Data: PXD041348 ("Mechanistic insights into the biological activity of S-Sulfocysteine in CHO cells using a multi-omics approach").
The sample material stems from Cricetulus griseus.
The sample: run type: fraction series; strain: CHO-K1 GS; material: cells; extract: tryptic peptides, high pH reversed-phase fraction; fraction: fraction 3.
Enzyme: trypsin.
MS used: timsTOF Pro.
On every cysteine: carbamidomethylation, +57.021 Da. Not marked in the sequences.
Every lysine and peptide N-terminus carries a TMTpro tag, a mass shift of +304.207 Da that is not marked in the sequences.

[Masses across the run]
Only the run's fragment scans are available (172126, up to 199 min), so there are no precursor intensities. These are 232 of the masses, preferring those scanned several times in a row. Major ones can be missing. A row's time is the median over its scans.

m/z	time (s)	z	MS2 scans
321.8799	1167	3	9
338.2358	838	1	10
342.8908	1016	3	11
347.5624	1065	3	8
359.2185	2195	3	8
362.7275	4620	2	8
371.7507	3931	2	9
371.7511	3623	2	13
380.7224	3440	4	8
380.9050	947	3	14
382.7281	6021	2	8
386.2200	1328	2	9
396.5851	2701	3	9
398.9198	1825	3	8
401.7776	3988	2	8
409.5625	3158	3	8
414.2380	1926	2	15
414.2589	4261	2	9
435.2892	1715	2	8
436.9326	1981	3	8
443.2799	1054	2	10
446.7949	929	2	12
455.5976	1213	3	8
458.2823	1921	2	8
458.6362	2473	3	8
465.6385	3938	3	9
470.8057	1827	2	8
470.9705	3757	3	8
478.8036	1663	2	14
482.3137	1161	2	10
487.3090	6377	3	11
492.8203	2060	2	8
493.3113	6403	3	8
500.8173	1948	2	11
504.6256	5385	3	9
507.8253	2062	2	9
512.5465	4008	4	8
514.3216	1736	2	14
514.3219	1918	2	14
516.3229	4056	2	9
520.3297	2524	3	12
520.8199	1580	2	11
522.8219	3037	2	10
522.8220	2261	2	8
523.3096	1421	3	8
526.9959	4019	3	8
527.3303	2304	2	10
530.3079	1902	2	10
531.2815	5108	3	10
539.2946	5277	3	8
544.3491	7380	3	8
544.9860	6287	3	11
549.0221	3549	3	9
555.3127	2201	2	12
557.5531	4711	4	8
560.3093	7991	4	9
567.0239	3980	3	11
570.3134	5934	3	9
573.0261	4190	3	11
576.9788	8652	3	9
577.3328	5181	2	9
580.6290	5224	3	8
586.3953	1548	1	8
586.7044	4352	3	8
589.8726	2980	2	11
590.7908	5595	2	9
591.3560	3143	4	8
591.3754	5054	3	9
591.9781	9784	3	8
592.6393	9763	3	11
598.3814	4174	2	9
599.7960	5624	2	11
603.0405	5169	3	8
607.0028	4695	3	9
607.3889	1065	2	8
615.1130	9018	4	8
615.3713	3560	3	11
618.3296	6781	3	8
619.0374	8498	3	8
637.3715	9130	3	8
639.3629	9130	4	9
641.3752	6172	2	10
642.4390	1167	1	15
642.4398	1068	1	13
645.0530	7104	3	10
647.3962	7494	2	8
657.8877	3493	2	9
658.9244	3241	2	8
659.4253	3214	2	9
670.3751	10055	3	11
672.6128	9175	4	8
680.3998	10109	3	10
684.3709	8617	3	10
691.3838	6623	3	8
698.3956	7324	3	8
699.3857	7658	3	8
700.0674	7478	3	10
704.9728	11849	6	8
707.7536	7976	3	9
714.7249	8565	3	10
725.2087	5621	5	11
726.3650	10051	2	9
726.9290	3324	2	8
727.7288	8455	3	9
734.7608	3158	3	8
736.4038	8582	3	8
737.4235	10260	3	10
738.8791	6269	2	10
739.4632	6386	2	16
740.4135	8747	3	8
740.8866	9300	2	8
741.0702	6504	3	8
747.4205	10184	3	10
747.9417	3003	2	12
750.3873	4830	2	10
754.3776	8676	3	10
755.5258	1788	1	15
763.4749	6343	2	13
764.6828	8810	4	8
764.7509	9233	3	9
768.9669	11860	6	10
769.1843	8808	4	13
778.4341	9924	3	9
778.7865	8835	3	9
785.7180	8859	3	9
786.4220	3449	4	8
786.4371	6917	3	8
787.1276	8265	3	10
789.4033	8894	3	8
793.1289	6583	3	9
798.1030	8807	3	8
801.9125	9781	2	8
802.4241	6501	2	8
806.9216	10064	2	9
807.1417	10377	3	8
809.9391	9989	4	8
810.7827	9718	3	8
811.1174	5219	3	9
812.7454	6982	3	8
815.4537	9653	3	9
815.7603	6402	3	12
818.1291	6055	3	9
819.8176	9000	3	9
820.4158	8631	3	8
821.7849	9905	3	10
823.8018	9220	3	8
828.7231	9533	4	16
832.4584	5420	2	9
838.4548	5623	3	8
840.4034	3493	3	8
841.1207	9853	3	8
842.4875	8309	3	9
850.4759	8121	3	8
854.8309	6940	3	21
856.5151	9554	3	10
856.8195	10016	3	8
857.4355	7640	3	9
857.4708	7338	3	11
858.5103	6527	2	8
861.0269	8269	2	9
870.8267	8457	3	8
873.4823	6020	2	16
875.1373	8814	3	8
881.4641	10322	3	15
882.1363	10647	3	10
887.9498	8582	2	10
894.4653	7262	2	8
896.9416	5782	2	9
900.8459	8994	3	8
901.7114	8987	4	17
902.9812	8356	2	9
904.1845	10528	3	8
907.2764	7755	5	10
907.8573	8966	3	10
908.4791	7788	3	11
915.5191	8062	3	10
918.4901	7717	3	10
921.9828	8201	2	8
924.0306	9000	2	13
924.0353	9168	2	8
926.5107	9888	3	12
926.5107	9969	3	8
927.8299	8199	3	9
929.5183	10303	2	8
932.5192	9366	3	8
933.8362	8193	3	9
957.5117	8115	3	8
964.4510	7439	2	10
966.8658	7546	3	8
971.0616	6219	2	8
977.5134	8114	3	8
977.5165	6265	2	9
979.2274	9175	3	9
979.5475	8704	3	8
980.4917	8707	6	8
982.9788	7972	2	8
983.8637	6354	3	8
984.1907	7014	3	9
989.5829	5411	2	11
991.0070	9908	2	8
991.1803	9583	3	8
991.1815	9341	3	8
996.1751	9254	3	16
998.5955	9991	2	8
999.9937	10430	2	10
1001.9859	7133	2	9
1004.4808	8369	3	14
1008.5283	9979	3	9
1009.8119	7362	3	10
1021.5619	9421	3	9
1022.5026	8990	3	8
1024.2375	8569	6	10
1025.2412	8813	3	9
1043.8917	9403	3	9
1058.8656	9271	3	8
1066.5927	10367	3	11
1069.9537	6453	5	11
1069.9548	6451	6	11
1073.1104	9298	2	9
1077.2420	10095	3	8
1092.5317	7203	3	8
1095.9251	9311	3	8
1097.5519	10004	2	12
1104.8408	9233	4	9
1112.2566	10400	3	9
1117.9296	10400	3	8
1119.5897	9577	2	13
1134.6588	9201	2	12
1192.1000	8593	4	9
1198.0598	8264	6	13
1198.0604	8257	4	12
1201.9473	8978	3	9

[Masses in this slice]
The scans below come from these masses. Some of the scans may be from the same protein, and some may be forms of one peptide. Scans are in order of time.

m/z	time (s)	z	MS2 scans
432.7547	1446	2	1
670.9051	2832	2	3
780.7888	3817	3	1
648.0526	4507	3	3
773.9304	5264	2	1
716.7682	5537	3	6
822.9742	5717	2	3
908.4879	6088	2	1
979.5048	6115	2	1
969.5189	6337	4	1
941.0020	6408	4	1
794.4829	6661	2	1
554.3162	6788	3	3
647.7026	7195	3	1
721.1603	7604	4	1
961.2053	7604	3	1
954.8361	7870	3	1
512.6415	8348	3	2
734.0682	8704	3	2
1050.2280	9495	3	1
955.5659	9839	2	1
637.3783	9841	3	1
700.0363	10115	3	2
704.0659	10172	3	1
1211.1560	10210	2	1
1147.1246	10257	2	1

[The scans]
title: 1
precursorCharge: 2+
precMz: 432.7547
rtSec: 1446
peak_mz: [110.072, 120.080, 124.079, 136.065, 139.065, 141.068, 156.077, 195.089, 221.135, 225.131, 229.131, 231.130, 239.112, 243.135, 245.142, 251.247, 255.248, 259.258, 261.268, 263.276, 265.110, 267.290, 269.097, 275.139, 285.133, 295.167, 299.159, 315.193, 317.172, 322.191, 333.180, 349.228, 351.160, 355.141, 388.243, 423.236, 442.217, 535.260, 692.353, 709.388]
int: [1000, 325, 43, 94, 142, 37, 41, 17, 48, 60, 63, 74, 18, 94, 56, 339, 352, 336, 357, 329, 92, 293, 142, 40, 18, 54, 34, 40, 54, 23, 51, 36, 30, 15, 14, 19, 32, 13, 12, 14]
Peak labels: none
Peptide: no confident match

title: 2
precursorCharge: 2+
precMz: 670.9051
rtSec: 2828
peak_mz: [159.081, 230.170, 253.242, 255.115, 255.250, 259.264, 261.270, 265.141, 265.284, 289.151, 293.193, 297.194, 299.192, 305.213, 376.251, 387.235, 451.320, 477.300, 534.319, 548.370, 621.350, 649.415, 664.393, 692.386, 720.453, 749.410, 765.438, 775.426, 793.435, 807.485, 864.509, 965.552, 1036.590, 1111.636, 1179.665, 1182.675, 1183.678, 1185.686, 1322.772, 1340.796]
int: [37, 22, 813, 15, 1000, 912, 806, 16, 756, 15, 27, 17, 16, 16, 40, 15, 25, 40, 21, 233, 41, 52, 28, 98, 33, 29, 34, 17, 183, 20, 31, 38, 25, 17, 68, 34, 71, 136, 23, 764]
Peak labels:
y1 +K 451.320
y2 +P 548.370
y3 +T 649.415
y4 +A 720.453
y5 +S 807.485
y6 +G 864.509
y7 +T 965.552
b1 +A 376.251
b2 +T 477.300
b3 +G 534.319
b4 +S 621.350
b5 +A 692.386
b6 +T 793.435
b6-H2O 775.426
a5 664.393
a6 765.438
precursor 1340.796
cleaved tag 305.213
Peptide: ATGSATPK
Confidence in the match: good, 90%

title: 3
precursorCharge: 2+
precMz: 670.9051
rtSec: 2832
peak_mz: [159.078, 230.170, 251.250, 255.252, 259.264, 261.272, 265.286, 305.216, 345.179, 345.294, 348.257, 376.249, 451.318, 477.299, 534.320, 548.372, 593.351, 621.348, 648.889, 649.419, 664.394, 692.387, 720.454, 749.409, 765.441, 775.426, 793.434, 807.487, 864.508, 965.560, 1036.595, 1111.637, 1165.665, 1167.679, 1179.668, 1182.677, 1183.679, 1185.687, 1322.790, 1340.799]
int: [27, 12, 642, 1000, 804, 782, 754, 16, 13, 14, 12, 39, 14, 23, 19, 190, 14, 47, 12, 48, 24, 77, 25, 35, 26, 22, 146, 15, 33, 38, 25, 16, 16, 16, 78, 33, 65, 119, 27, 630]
Same precursor as scan 2 and at about the same time. The peaks in common include scan 2's b6, y1, y2, y3, y4, y5, y6 and y7.
Peak labels:
y1 +K 451.318
y2 +P 548.372
y3 +T 649.419
y4 +A 720.454
y5 +S 807.487
y6 +G 864.508
y7 +T 965.560
b1 +A 376.249
b2 +T 477.299
b3 +G 534.320
b4 +S 621.348
b5 +A 692.387
b6 +T 793.434
b6-H2O 775.426
a1 348.257
a5 664.394
a6 765.441
precursor 1340.799
cleaved tag 305.216
Peptide: ATGSATPK
Confidence in the match: good, 90%

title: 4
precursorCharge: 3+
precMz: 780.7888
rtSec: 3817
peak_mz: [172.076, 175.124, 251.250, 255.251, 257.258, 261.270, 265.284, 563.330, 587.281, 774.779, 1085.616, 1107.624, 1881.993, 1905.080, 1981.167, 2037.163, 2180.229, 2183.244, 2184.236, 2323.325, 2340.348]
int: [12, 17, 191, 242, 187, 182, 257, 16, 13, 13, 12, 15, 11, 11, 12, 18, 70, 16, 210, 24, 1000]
Peak labels:
y5 587.281
y11 1905.080
b4++ 563.330
precursor-H2O+++ 774.779
precursor 2340.348
Peptide: MKQEPVKPEEGR
Confidence in the match: good, 90%

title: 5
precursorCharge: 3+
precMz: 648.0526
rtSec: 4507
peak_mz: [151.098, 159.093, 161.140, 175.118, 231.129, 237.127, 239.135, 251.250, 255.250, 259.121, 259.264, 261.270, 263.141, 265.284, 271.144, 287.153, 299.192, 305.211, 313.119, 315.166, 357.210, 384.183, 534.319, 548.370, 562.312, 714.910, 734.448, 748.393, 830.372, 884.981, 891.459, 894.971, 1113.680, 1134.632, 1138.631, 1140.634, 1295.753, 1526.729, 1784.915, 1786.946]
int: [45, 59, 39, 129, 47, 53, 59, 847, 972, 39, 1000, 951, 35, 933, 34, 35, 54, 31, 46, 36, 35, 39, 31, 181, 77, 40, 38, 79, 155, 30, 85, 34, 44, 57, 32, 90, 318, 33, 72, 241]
Peak labels: none
Peptide: unidentified

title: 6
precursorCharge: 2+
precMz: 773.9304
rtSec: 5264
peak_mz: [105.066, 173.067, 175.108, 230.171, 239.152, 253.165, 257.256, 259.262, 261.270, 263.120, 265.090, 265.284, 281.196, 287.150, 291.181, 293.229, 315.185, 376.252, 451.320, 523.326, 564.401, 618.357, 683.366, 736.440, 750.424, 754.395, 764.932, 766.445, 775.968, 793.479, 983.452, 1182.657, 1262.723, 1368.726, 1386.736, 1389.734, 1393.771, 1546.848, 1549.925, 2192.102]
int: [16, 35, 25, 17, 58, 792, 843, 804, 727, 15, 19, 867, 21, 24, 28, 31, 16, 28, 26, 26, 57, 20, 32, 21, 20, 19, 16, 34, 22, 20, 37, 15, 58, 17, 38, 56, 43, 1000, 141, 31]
Peak labels:
y1 +K 451.320
y2 +I 564.401
y4 +GD 736.440
y5 +G 793.479
b1 +A 376.252
b2 +F 523.326
b4 +CA 754.395
b7 +GGD 983.452
precursor-H2O++ 764.932
precursor 1546.848
Peptide: AFCAGGDIK
Confidence in the match: good, 90%

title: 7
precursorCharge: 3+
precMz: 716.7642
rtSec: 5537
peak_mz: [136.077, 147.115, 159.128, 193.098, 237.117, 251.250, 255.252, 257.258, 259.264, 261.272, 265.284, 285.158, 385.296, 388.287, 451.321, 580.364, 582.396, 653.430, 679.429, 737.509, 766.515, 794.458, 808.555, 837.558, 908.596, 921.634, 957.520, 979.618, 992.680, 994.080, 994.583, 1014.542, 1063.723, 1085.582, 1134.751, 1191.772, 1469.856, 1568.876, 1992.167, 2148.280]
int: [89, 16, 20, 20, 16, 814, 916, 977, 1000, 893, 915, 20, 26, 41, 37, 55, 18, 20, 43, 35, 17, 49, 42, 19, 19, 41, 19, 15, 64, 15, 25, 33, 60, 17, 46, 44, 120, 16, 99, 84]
Peak labels:
y1 +K 451.321
y2 +E 580.364
y3 +V 679.429
y4 +D 794.458
y5 +Y 957.520
y6 +G 1014.542
y7 +A 1085.582
b1 +K 737.509
b2 +A 808.555
b3 +L 921.634
b4 +A 992.680
b5 +A 1063.723
b6 +A 1134.751
b7 +G 1191.772
b9 +YD 1469.856
precursor 2148.280
imm. Y 136.077
Peptide: KALAAAGYDVEK
Confidence in the match: good, 90%

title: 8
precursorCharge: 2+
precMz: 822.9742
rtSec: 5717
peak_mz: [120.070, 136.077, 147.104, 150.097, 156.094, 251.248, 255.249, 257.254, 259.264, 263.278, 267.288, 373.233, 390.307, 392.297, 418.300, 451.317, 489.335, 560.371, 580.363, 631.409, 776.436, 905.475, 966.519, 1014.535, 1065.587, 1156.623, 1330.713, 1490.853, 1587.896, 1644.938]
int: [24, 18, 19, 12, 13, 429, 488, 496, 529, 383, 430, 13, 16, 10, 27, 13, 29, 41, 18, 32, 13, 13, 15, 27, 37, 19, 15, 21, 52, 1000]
Relative to scan 7, this peptide measures about 503.34 Da lighter. The peaks in common include scan 7's y1, y2 and y6. Moved by the same mass: that scan's b3 to 418.300 (b1 here), b4 to 489.335 (b2 here), b6 to 631.409 (b4 here), b9 to 966.519 (b7 here).
Peak labels:
y1 +K 451.317
y2 +E 580.363
y6 1014.535
y8 +AA 1156.623
b1 +L 418.300
b2 +A 489.335
b3 +A 560.371
b4 +A 631.409
b7 +GYD 966.519
b8 +V 1065.587
y4-H2O 776.436
a1 390.307
precursor 1644.938
imm. Y 136.077
Peptide: LAAAGYDVEK
Confidence in the match: good, 90%

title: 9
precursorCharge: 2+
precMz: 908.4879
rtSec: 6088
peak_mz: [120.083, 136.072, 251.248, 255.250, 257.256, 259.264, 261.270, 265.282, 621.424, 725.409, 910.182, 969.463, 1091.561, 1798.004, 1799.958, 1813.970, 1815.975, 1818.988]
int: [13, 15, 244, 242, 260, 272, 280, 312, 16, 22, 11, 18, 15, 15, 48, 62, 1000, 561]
Peak labels:
y6 1091.561
b4 725.409
precursor 1815.975
imm. F 120.083
Peptide: SAYVSYDFQK
Confidence in the match: tentative, 60%

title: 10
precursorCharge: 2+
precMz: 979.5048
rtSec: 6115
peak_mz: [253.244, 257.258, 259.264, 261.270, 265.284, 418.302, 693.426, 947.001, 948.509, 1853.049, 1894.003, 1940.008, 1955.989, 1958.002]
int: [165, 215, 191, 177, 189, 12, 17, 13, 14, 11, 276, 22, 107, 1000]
Peak labels:
b1 +I 418.302
b4 +GAF 693.426
precursor 1958.002
Peptide: IGAFGYM(ox)ECSAK
Confidence in the match: tentative, 60%

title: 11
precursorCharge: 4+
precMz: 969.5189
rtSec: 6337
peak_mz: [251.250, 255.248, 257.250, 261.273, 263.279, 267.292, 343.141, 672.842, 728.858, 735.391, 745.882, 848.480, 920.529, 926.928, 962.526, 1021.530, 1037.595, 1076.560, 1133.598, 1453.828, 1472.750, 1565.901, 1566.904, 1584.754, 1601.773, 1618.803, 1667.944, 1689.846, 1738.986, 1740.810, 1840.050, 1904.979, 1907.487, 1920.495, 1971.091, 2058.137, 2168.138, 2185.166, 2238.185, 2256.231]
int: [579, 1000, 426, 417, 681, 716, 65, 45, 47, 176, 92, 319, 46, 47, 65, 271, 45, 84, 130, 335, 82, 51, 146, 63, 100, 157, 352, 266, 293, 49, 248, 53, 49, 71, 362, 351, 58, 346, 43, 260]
Peak labels:
y6 1021.530
y7 +K 1453.828
y8 +I 1566.904
y9 +T 1667.944
y10 +A 1738.986
y11 +T 1840.050
y11++ 920.529
y12 +M 1971.091
y13 +S 2058.137
b4 735.391
b5 +I 848.480
b6 +N 962.526
b7 +N 1076.560
b8 +G 1133.598
b12 1618.803
b13 +A 1689.846
y14-H2O 2168.138
b11-H2O 1472.750
b12-NH3 1601.773
Peptide: NTNTINNGTQQQAQSMTATIKPGDDWK
Confidence in the match: good, 90%

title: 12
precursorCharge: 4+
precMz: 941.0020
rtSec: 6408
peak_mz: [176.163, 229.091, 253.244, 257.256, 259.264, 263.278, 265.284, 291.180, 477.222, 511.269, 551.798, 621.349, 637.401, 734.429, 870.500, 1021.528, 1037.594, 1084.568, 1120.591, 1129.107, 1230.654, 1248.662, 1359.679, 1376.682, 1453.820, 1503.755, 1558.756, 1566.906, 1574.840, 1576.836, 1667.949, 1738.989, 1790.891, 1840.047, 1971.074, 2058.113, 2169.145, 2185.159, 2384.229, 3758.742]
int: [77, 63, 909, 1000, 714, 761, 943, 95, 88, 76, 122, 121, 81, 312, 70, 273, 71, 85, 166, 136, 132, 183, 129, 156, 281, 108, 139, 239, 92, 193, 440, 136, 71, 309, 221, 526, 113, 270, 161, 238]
Compared with scan 11, this peptide measures about 114.07 Da lighter. Shared peaks include that scan's y6, y7, y8, y9, y10, y11, y12 and y13. Moved by the same mass: that scan's b5 to 734.429 (b4 here).
Peak labels:
y2 +WK 637.401
y6 1021.528
y6++ 511.269
y7 +K 1453.820
y8 +I 1566.906
y9 +T 1667.949
y10 +A 1738.989
y11 +T 1840.047
y12 +M 1971.074
y13 +S 2058.113
y15++ +AQ 1129.107
b3 +TNT 621.349
b4 +I 734.429
b8 1120.591
b9 +Q 1248.662
b10 +Q 1376.682
b14 1790.891
y14-NH3 2169.145
y14-H2O++ 1084.568
b9-H2O 1230.654
b10-NH3 1359.679
b12-NH3 1558.756
int(NN) 229.091
Peptide: TNTINNGTQQQAQSMTATIKPGDDWK
Confidence in the match: firm, 99%

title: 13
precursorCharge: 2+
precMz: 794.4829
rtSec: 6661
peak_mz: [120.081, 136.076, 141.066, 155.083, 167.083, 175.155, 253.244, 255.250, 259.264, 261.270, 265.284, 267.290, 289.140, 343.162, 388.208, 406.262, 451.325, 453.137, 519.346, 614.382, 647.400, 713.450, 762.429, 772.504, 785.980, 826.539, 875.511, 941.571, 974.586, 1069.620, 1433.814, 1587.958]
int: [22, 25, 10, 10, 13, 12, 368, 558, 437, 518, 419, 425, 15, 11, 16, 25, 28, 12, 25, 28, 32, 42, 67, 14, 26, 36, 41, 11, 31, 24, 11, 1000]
Peak labels:
y1 +K 451.325
y2 +Y 614.382
y3 +V 713.450
y4 +I 826.539
y5 +D 941.571
y6 +Q 1069.620
b1 +T 406.262
b2 +L 519.346
b3 +Q 647.400
b4 +D 762.429
b5 +I 875.511
b6 +V 974.586
precursor-NH3++ 785.980
precursor 1587.958
imm. Y 136.076
Peptide: TLQDIVYK
Confidence in the match: good, 90%

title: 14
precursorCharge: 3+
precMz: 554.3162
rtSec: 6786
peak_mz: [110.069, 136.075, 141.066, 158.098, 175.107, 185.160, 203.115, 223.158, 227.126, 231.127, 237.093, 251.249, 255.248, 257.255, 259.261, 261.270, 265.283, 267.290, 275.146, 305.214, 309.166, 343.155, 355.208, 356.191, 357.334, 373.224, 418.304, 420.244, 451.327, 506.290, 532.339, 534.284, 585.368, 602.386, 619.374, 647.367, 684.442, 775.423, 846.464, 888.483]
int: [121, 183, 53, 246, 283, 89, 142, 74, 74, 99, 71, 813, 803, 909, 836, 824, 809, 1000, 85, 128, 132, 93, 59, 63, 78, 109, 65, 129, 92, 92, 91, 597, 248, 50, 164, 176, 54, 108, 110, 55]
Peak labels:
y3 +PTR 373.224
y5 +IV 585.368
y6 +V 684.442
b1 +D 420.244
b2 +N 534.284
b3 +I 647.367
b4 +Q 775.423
b5 +A 846.464
y3-H2O 355.208
y3-NH3 356.191
a2 506.290
a3 619.374
cleaved tag 305.214
Peptide: DNIQAMVIVPTR
Confidence in the match: firm, 99%

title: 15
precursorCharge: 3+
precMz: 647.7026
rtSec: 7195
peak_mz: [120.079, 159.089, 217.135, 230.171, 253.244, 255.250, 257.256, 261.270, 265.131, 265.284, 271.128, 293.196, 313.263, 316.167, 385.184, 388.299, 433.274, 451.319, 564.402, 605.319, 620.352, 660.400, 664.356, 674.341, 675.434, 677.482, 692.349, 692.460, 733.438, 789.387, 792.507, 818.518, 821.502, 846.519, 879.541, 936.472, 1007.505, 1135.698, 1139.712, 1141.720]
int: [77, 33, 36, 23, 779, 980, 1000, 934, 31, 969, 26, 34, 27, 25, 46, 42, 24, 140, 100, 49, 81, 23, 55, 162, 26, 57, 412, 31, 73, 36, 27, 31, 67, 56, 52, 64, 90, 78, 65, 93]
Peak labels:
y1 +K 451.319
y2 +L 564.402
y3 +Q 692.460
y4 +E 821.502
b1 +Q 433.274
b3 +DG 605.319
b4 +S 692.349
b6 +PF 936.472
b7 +A 1007.505
y3-NH3 675.434
b4-H2O 674.341
a4 664.356
imm. F 120.079
Peptide: QDGSPFAIEQLK
Confidence in the match: firm, 99%

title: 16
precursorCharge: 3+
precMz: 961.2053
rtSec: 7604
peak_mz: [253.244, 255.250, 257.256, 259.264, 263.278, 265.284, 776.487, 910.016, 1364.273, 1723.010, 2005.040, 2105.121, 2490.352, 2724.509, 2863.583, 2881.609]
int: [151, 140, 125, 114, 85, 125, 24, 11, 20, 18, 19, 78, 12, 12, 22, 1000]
Peak labels:
y4 776.487
y16 2490.352
b11++ 910.016
precursor 2881.609
Peptide: SPDSLENIPEKWTPEVK
Confidence in the match: tentative, 60%

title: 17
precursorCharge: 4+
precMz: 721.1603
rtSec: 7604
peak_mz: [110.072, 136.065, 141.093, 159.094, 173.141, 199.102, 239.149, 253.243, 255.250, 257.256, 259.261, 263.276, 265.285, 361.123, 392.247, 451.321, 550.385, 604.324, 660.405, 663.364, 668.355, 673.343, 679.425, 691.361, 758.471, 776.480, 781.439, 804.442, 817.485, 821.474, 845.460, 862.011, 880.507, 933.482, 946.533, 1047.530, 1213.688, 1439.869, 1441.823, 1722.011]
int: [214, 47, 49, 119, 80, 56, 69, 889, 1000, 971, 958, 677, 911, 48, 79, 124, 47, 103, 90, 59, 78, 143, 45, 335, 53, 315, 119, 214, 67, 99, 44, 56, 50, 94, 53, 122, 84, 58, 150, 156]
Peak labels:
y1 +K 451.321
y2 +V 550.385
y3 +E 679.425
y4 +P 776.480
y9 1722.011
b1 +S 392.247
b3 +PD 604.324
b4 +S 691.361
b5 +L 804.442
b6 +E 933.482
b7 +N 1047.530
y4-H2O 758.471
b4-H2O 673.343
a4 663.364
int(KWTP) 817.485
int(PEKWT) 946.533
imm. W 159.094
Peptide: SPDSLENIPEKWTPEVK
Confidence in the match: firm, 99%

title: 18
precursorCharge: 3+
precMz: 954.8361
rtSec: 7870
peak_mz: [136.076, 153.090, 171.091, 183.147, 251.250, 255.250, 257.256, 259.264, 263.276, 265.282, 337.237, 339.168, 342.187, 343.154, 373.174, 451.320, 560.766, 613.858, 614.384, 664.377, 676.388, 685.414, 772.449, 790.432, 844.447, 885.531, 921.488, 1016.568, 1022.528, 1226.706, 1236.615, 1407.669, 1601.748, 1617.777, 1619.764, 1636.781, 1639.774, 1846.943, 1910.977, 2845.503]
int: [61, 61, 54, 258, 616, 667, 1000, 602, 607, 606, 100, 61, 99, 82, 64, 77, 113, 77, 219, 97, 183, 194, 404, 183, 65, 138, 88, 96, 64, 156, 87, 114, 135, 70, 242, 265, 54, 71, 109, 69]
Peak labels:
y1 +K 451.320
y2 +Y 614.384
y3 +A 685.414
y4 +S 772.449
y5 +L 885.531
y6 +M 1016.568
y8 +PL 1226.706
y8++ 613.858
y9++ +T 664.377
b4 676.388
b5 +N 790.432
b6 +M 921.488
b7 +T 1022.528
b9 +DV 1236.615
b11 +NG 1407.669
b13 +QT 1636.781
b15 +PL 1846.943
b13-NH3 1619.764
imm. Y 136.076
Peptide: GQSVNMTDVNGQTPLMLSAYK
Confidence in the match: firm, 99%

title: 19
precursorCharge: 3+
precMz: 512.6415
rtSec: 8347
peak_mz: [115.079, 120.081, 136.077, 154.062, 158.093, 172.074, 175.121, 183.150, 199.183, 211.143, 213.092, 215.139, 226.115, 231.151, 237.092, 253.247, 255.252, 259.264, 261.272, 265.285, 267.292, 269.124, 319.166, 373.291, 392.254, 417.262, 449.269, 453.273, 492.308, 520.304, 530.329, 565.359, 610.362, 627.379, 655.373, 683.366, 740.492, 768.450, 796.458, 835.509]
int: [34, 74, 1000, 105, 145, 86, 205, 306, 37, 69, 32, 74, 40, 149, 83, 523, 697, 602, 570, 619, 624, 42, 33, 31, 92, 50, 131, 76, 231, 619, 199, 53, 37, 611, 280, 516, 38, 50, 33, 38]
Peak labels:
y1 +R 175.121
y4 +LLE 530.329
y5 +P 627.379
b1 +S 392.254
b2 +G 449.269
b3 +A 520.304
b4 +Y 683.366
b5 +L 796.458
y1-NH3 158.093
y5-NH3 610.362
a3 492.308
a4 655.373
int(IP-CO) 183.150
int(IP) 211.143
int(PLLE) 453.273
imm. Y 136.077
Peptide: SGAYLIPLLER
Confidence in the match: firm, 99%

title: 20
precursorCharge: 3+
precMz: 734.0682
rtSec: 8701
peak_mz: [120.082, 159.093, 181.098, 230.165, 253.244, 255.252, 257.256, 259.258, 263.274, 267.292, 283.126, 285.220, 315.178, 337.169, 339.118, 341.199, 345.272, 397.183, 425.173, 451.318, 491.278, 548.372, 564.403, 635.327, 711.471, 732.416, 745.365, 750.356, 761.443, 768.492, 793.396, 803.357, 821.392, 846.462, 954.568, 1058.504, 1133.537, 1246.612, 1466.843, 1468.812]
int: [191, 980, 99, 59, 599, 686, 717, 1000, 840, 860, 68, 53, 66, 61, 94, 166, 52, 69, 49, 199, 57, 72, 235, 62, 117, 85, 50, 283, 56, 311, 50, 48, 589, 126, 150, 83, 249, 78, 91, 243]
Peak labels:
y1 +K 451.318
y2 +I 564.403
y3 +F 711.471
y4 +G 768.492
y5 +W 954.568
b3 +SQD 635.327
b4 +D 750.356
b5 +A 821.392
b9 1133.537
b10 +I 1246.612
b8-H2O 1058.504
a5 793.396
imm. F 120.082
imm. W 159.093
Peptide: SQDDAPTGGIWGFIK
Confidence in the match: firm, 99%

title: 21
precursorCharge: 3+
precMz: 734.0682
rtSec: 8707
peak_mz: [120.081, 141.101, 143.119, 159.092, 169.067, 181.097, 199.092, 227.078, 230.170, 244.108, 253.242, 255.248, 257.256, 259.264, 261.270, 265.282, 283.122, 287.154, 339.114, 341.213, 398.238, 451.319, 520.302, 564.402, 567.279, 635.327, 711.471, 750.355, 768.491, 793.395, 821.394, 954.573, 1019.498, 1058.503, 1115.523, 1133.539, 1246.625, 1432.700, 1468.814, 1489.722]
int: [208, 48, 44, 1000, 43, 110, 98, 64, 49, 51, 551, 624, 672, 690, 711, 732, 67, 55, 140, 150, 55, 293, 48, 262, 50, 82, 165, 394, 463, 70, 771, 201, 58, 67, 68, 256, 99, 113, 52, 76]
Same precursor as scan 20 and at about the same time. The peaks in common include scan 20's b5, b9, b10, y1, y2, y3, y4 and y5.
Peak labels:
y1 +K 451.319
y2 +I 564.402
y3 +F 711.471
y4 +G 768.491
y5 +W 954.573
b2 +SQ 520.302
b3 +D 635.327
b4 +D 750.355
b5 +A 821.394
b7 +PT 1019.498
b9 +GG 1133.539
b10 +I 1246.625
b11 +W 1432.700
b12 +G 1489.722
b8-H2O 1058.503
b9-H2O 1115.523
a5 793.395
int(WG) 244.108
imm. F 120.081
imm. W 159.092
Peptide: SQDDAPTGGIWGFIK
Confidence in the match: firm, 99%

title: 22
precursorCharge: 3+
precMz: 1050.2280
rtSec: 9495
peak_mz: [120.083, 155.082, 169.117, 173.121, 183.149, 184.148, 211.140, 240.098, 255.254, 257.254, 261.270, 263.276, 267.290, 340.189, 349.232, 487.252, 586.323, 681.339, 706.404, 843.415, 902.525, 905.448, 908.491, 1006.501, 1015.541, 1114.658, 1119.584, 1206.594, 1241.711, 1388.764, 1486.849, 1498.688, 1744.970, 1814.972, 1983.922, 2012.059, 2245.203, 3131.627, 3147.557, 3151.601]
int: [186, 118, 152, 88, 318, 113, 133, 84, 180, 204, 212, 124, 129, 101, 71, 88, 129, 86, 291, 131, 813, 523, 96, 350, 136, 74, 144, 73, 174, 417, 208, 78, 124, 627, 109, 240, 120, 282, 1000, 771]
Peak labels:
y7 905.448
y8 +T 1006.501
y9 +L 1119.584
y10 +S 1206.594
b4 706.404
b6 +PV 902.525
b9 +PLE 1241.711
b10 +F 1388.764
b14 1814.972
b16-H2O 2012.059
int(PLE) 340.189
int(PLEF) 487.252
int(PLEFV) 586.323
imm. F 120.083
Peptide: TQATPVPLEFVQQAQSLTPQDYNLR
Confidence in the match: good, 90%

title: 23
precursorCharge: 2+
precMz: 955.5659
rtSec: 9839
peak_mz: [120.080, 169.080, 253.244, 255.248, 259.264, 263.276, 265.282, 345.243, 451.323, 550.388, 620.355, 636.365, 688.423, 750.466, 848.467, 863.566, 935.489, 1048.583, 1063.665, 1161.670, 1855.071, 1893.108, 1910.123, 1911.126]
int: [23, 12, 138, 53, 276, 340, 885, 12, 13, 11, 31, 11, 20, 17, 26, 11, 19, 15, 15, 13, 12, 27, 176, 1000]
Peak labels:
y1 +K 451.323
y2 +V 550.388
y4 +AE 750.466
y7 +SII 1063.665
b3 +SLD 620.355
Peptide: SLDLNSIIAEVK
Confidence in the match: good, 90%

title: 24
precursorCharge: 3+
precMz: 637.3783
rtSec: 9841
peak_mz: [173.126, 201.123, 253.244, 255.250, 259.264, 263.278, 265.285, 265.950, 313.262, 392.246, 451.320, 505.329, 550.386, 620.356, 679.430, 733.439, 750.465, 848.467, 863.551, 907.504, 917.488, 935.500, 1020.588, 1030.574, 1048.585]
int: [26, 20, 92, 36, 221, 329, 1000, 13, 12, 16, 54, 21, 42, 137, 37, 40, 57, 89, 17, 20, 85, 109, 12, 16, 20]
Same neutral mass as scan 23, at another charge and at about the same time. Recurring here: that scan's b3, y1, y2 and y4.
Peak labels:
y1 +K 451.320
y2 +V 550.386
y3 +E 679.430
y4 +A 750.465
y5 +I 863.551
b1 +S 392.246
b2 +L 505.329
b3 +D 620.356
b4 +L 733.439
b6-NH3 917.488
b7-NH3 1030.574
Peptide: SLDLNSIIAEVK
Confidence in the match: good, 90%

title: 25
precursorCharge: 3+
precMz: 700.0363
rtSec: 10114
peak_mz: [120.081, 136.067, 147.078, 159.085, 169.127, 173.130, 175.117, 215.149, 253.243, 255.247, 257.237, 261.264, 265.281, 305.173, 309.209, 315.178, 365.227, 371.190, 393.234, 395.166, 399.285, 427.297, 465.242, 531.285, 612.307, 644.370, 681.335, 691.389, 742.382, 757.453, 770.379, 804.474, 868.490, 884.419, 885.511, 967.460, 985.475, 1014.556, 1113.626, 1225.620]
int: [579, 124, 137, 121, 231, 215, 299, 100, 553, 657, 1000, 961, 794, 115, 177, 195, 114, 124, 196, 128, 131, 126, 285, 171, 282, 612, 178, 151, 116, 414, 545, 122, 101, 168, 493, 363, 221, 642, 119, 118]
Peak labels:
y1 +R 175.117
y4 +ENL 531.285
y5 +I 644.370
y6 +I 757.453
y7 +Q 885.511
y8 +E 1014.556
y9 +V 1113.626
b1 +C 465.242
b2 +F 612.307
b4 +SA 770.379
b5 +N 884.419
b6 +T 985.475
y7-NH3 868.490
b3-H2O 681.335
b6-H2O 967.460
a4 742.382
int(EQI) 371.190
imm. F 120.081
Peptide: CFSANTVEQIIENLR
Confidence in the match: firm, 99%

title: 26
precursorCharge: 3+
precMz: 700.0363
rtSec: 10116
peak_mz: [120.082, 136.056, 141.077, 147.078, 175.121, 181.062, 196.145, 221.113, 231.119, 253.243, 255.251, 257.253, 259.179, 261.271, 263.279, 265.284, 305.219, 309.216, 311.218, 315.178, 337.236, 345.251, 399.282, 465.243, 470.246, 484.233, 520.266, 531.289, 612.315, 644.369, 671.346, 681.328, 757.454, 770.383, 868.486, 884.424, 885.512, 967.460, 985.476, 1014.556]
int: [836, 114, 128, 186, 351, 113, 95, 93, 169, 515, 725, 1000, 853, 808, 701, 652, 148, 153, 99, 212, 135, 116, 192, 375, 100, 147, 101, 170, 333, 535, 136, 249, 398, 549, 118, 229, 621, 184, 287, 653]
The same precursor as scan 25 and at about the same time. Shared peaks include scan 25's b5, b6, y1, y4, y5, y6, y7 and y8.
Peak labels:
y1 +R 175.121
y4 +ENL 531.289
y5 +I 644.369
y6 +I 757.454
y7 +Q 885.512
y8 +E 1014.556
b1 +C 465.243
b2 +F 612.315
b4 +SA 770.383
b5 +N 884.424
b6 +T 985.476
y7-NH3 868.486
b3-H2O 681.328
b6-H2O 967.460
a3 671.346
imm. F 120.082
Peptide: CFSANTVEQIIENLR
Confidence in the match: firm, 99%

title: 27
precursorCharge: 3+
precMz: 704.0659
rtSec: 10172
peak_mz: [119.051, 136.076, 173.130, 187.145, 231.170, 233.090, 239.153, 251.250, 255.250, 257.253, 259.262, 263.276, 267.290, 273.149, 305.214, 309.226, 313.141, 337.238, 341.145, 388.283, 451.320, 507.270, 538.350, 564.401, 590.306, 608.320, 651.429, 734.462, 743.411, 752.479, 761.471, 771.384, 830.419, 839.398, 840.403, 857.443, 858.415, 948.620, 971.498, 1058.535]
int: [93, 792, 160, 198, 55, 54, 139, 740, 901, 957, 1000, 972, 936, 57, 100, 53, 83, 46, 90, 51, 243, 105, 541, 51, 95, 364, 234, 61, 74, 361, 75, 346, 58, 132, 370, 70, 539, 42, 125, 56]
Peak labels: none
Peptide: not identified

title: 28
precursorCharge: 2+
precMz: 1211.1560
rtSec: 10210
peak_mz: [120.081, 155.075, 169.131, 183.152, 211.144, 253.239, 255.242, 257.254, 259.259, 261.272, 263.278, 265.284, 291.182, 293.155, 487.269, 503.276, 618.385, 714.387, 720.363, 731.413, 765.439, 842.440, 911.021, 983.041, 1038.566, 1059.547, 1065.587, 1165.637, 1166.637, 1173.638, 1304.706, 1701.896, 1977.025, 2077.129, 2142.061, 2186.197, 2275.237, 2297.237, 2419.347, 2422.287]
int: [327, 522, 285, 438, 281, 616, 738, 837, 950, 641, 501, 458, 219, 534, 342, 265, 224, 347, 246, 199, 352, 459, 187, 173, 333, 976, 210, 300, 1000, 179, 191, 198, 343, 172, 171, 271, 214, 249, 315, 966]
Peak labels:
y6 720.363
y9 +PLE 1059.547
b3 +LEA 618.385
b4 +F 765.439
b7 +TQA 1065.587
b8 +T 1166.637
b18 2275.237
b17-H2O 2186.197
imm. F 120.081
Peptide: LEAFTQATPVPLEFVQQAQ
Confidence in the match: fair, 65%

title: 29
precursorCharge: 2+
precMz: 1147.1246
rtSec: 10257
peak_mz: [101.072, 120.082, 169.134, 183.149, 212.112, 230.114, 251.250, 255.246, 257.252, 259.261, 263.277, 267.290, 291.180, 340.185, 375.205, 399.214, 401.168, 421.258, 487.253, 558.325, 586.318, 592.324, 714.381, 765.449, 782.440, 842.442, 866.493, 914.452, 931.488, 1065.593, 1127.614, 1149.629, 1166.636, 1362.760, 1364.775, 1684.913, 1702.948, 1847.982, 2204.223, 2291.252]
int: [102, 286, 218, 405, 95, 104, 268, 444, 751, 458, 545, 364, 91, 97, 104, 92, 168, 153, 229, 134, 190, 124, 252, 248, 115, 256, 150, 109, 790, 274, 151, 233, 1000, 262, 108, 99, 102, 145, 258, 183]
Peak labels:
y8 931.488
y10 +PV 1127.614
b4 765.449
b5 +T 866.493
b7 +QA 1065.593
b8 +T 1166.636
b10 +PV 1362.760
b17 2204.223
y8-NH3 914.452
b8-NH3 1149.629
b13-NH3 1684.913
int(PLE) 340.185
int(FVQ) 375.205
int(PLEF) 487.253
int(PLEFVQ) 714.381
imm. Q 101.072
imm. F 120.082
Peptide: LEAFTQATPVPLEFVQQA
Confidence in the match: good, 85%

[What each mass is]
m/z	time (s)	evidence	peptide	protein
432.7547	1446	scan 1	unknown	-
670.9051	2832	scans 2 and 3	ATGSATPK	a variant or close relative of Histone H2A type 1 (G3HDT6)
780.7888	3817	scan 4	MKQEPVKPEEGR	Transforming protein RhoA-like protein (A0A061I739)
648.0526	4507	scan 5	unknown	-
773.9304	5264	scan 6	AFCAGGDIK	Hibch
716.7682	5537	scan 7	KALAAAGYDVEK	Histone H2A type 1 (G3HDT6)
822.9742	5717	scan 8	LAAAGYDVEK	Histone H2A type 1 (G3HDT6)
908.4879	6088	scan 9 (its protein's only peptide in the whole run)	SAYVSYDFQK (uncertain)	Tmem106b, if the peptide is right (rests on one peptide)
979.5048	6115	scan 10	IGAFGYM(ox)ECSAK (uncertain)	Transforming protein RhoA-like protein (A0A061I739), if the peptide is right
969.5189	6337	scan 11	NTNTINNGTQQQAQSMTATIKPGDDWK	Ddx6
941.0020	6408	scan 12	TNTINNGTQQQAQSMTATIKPGDDWK	Ddx6
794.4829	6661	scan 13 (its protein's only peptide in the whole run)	TLQDIVYK	Polycomb group RING finger protein 2 (G3H5V9) (rests on one peptide)
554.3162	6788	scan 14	DNIQAMVIVPTR	Ddx6
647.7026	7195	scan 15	QDGSPFAIEQLK	Hibch
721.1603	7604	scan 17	SPDSLENIPEKWTPEVK	Transforming protein RhoA-like protein (A0A061I739)
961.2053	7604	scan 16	SPDSLENIPEKWTPEVK (uncertain)	Transforming protein RhoA-like protein (A0A061I739), if the peptide is right
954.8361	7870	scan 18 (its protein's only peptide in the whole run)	GQSVNMTDVNGQTPLMLSAYK	Palmitoyltransferase (A0A061I683) (rests on one peptide)
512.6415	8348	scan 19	SGAYLIPLLER	Ddx6
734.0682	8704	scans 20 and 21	SQDDAPTGGIWGFIK	Prrc1
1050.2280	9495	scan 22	TQATPVPLEFVQQAQSLTPQDYNLR	Prrc1
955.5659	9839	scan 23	SLDLNSIIAEVK	Keratin 90 (A0A8C2LU52) (or a close relative)
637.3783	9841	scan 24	SLDLNSIIAEVK	Keratin 90 (A0A8C2LU52) (or a close relative)
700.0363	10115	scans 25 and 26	CFSANTVEQIIENLR	Hibch
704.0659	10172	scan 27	unknown	-
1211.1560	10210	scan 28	LEAFTQATPVPLEFVQQAQ (uncertain)	Prrc1, if the peptide is right
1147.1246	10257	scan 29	LEAFTQATPVPLEFVQQA	Prrc1

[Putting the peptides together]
- Scans 2, 3, 7 and 8: 3 peptides of Histone H2A type 1 (I79_008702, G3HDT6) or of its close relatives.
- Scans 4 and 17: 2 peptides of Transforming protein RhoA-like protein (H671_4g12612, A0A061I739). These scans cover residues 113-129 and 159-170 of its 218 residues. Scans 10 and 16 may belong here too.
- Scans 6, 15, 25 and 26: 3 peptides of 3-hydroxyisobutyryl-CoA hydrolase (Hibch, A0A8C2M4P8). These scans cover residues 92-100 and 270-296 of its 385 residues.
- Scans 11, 12, 14 and 19: 4 peptides of Probable ATP-dependent RNA helicase DDX6 (Ddx6, G3I5T3). These scans cover residues 47-73, 147-157 and 163-174 of its 483 residues.
- Scans 20, 21, 22 and 29: 3 peptides of Protein PRRC1 (Prrc1, A0A3L7I6J0). These scans cover residues 206-220 and 362-390 of its 447 residues. Scan 28 may belong here too.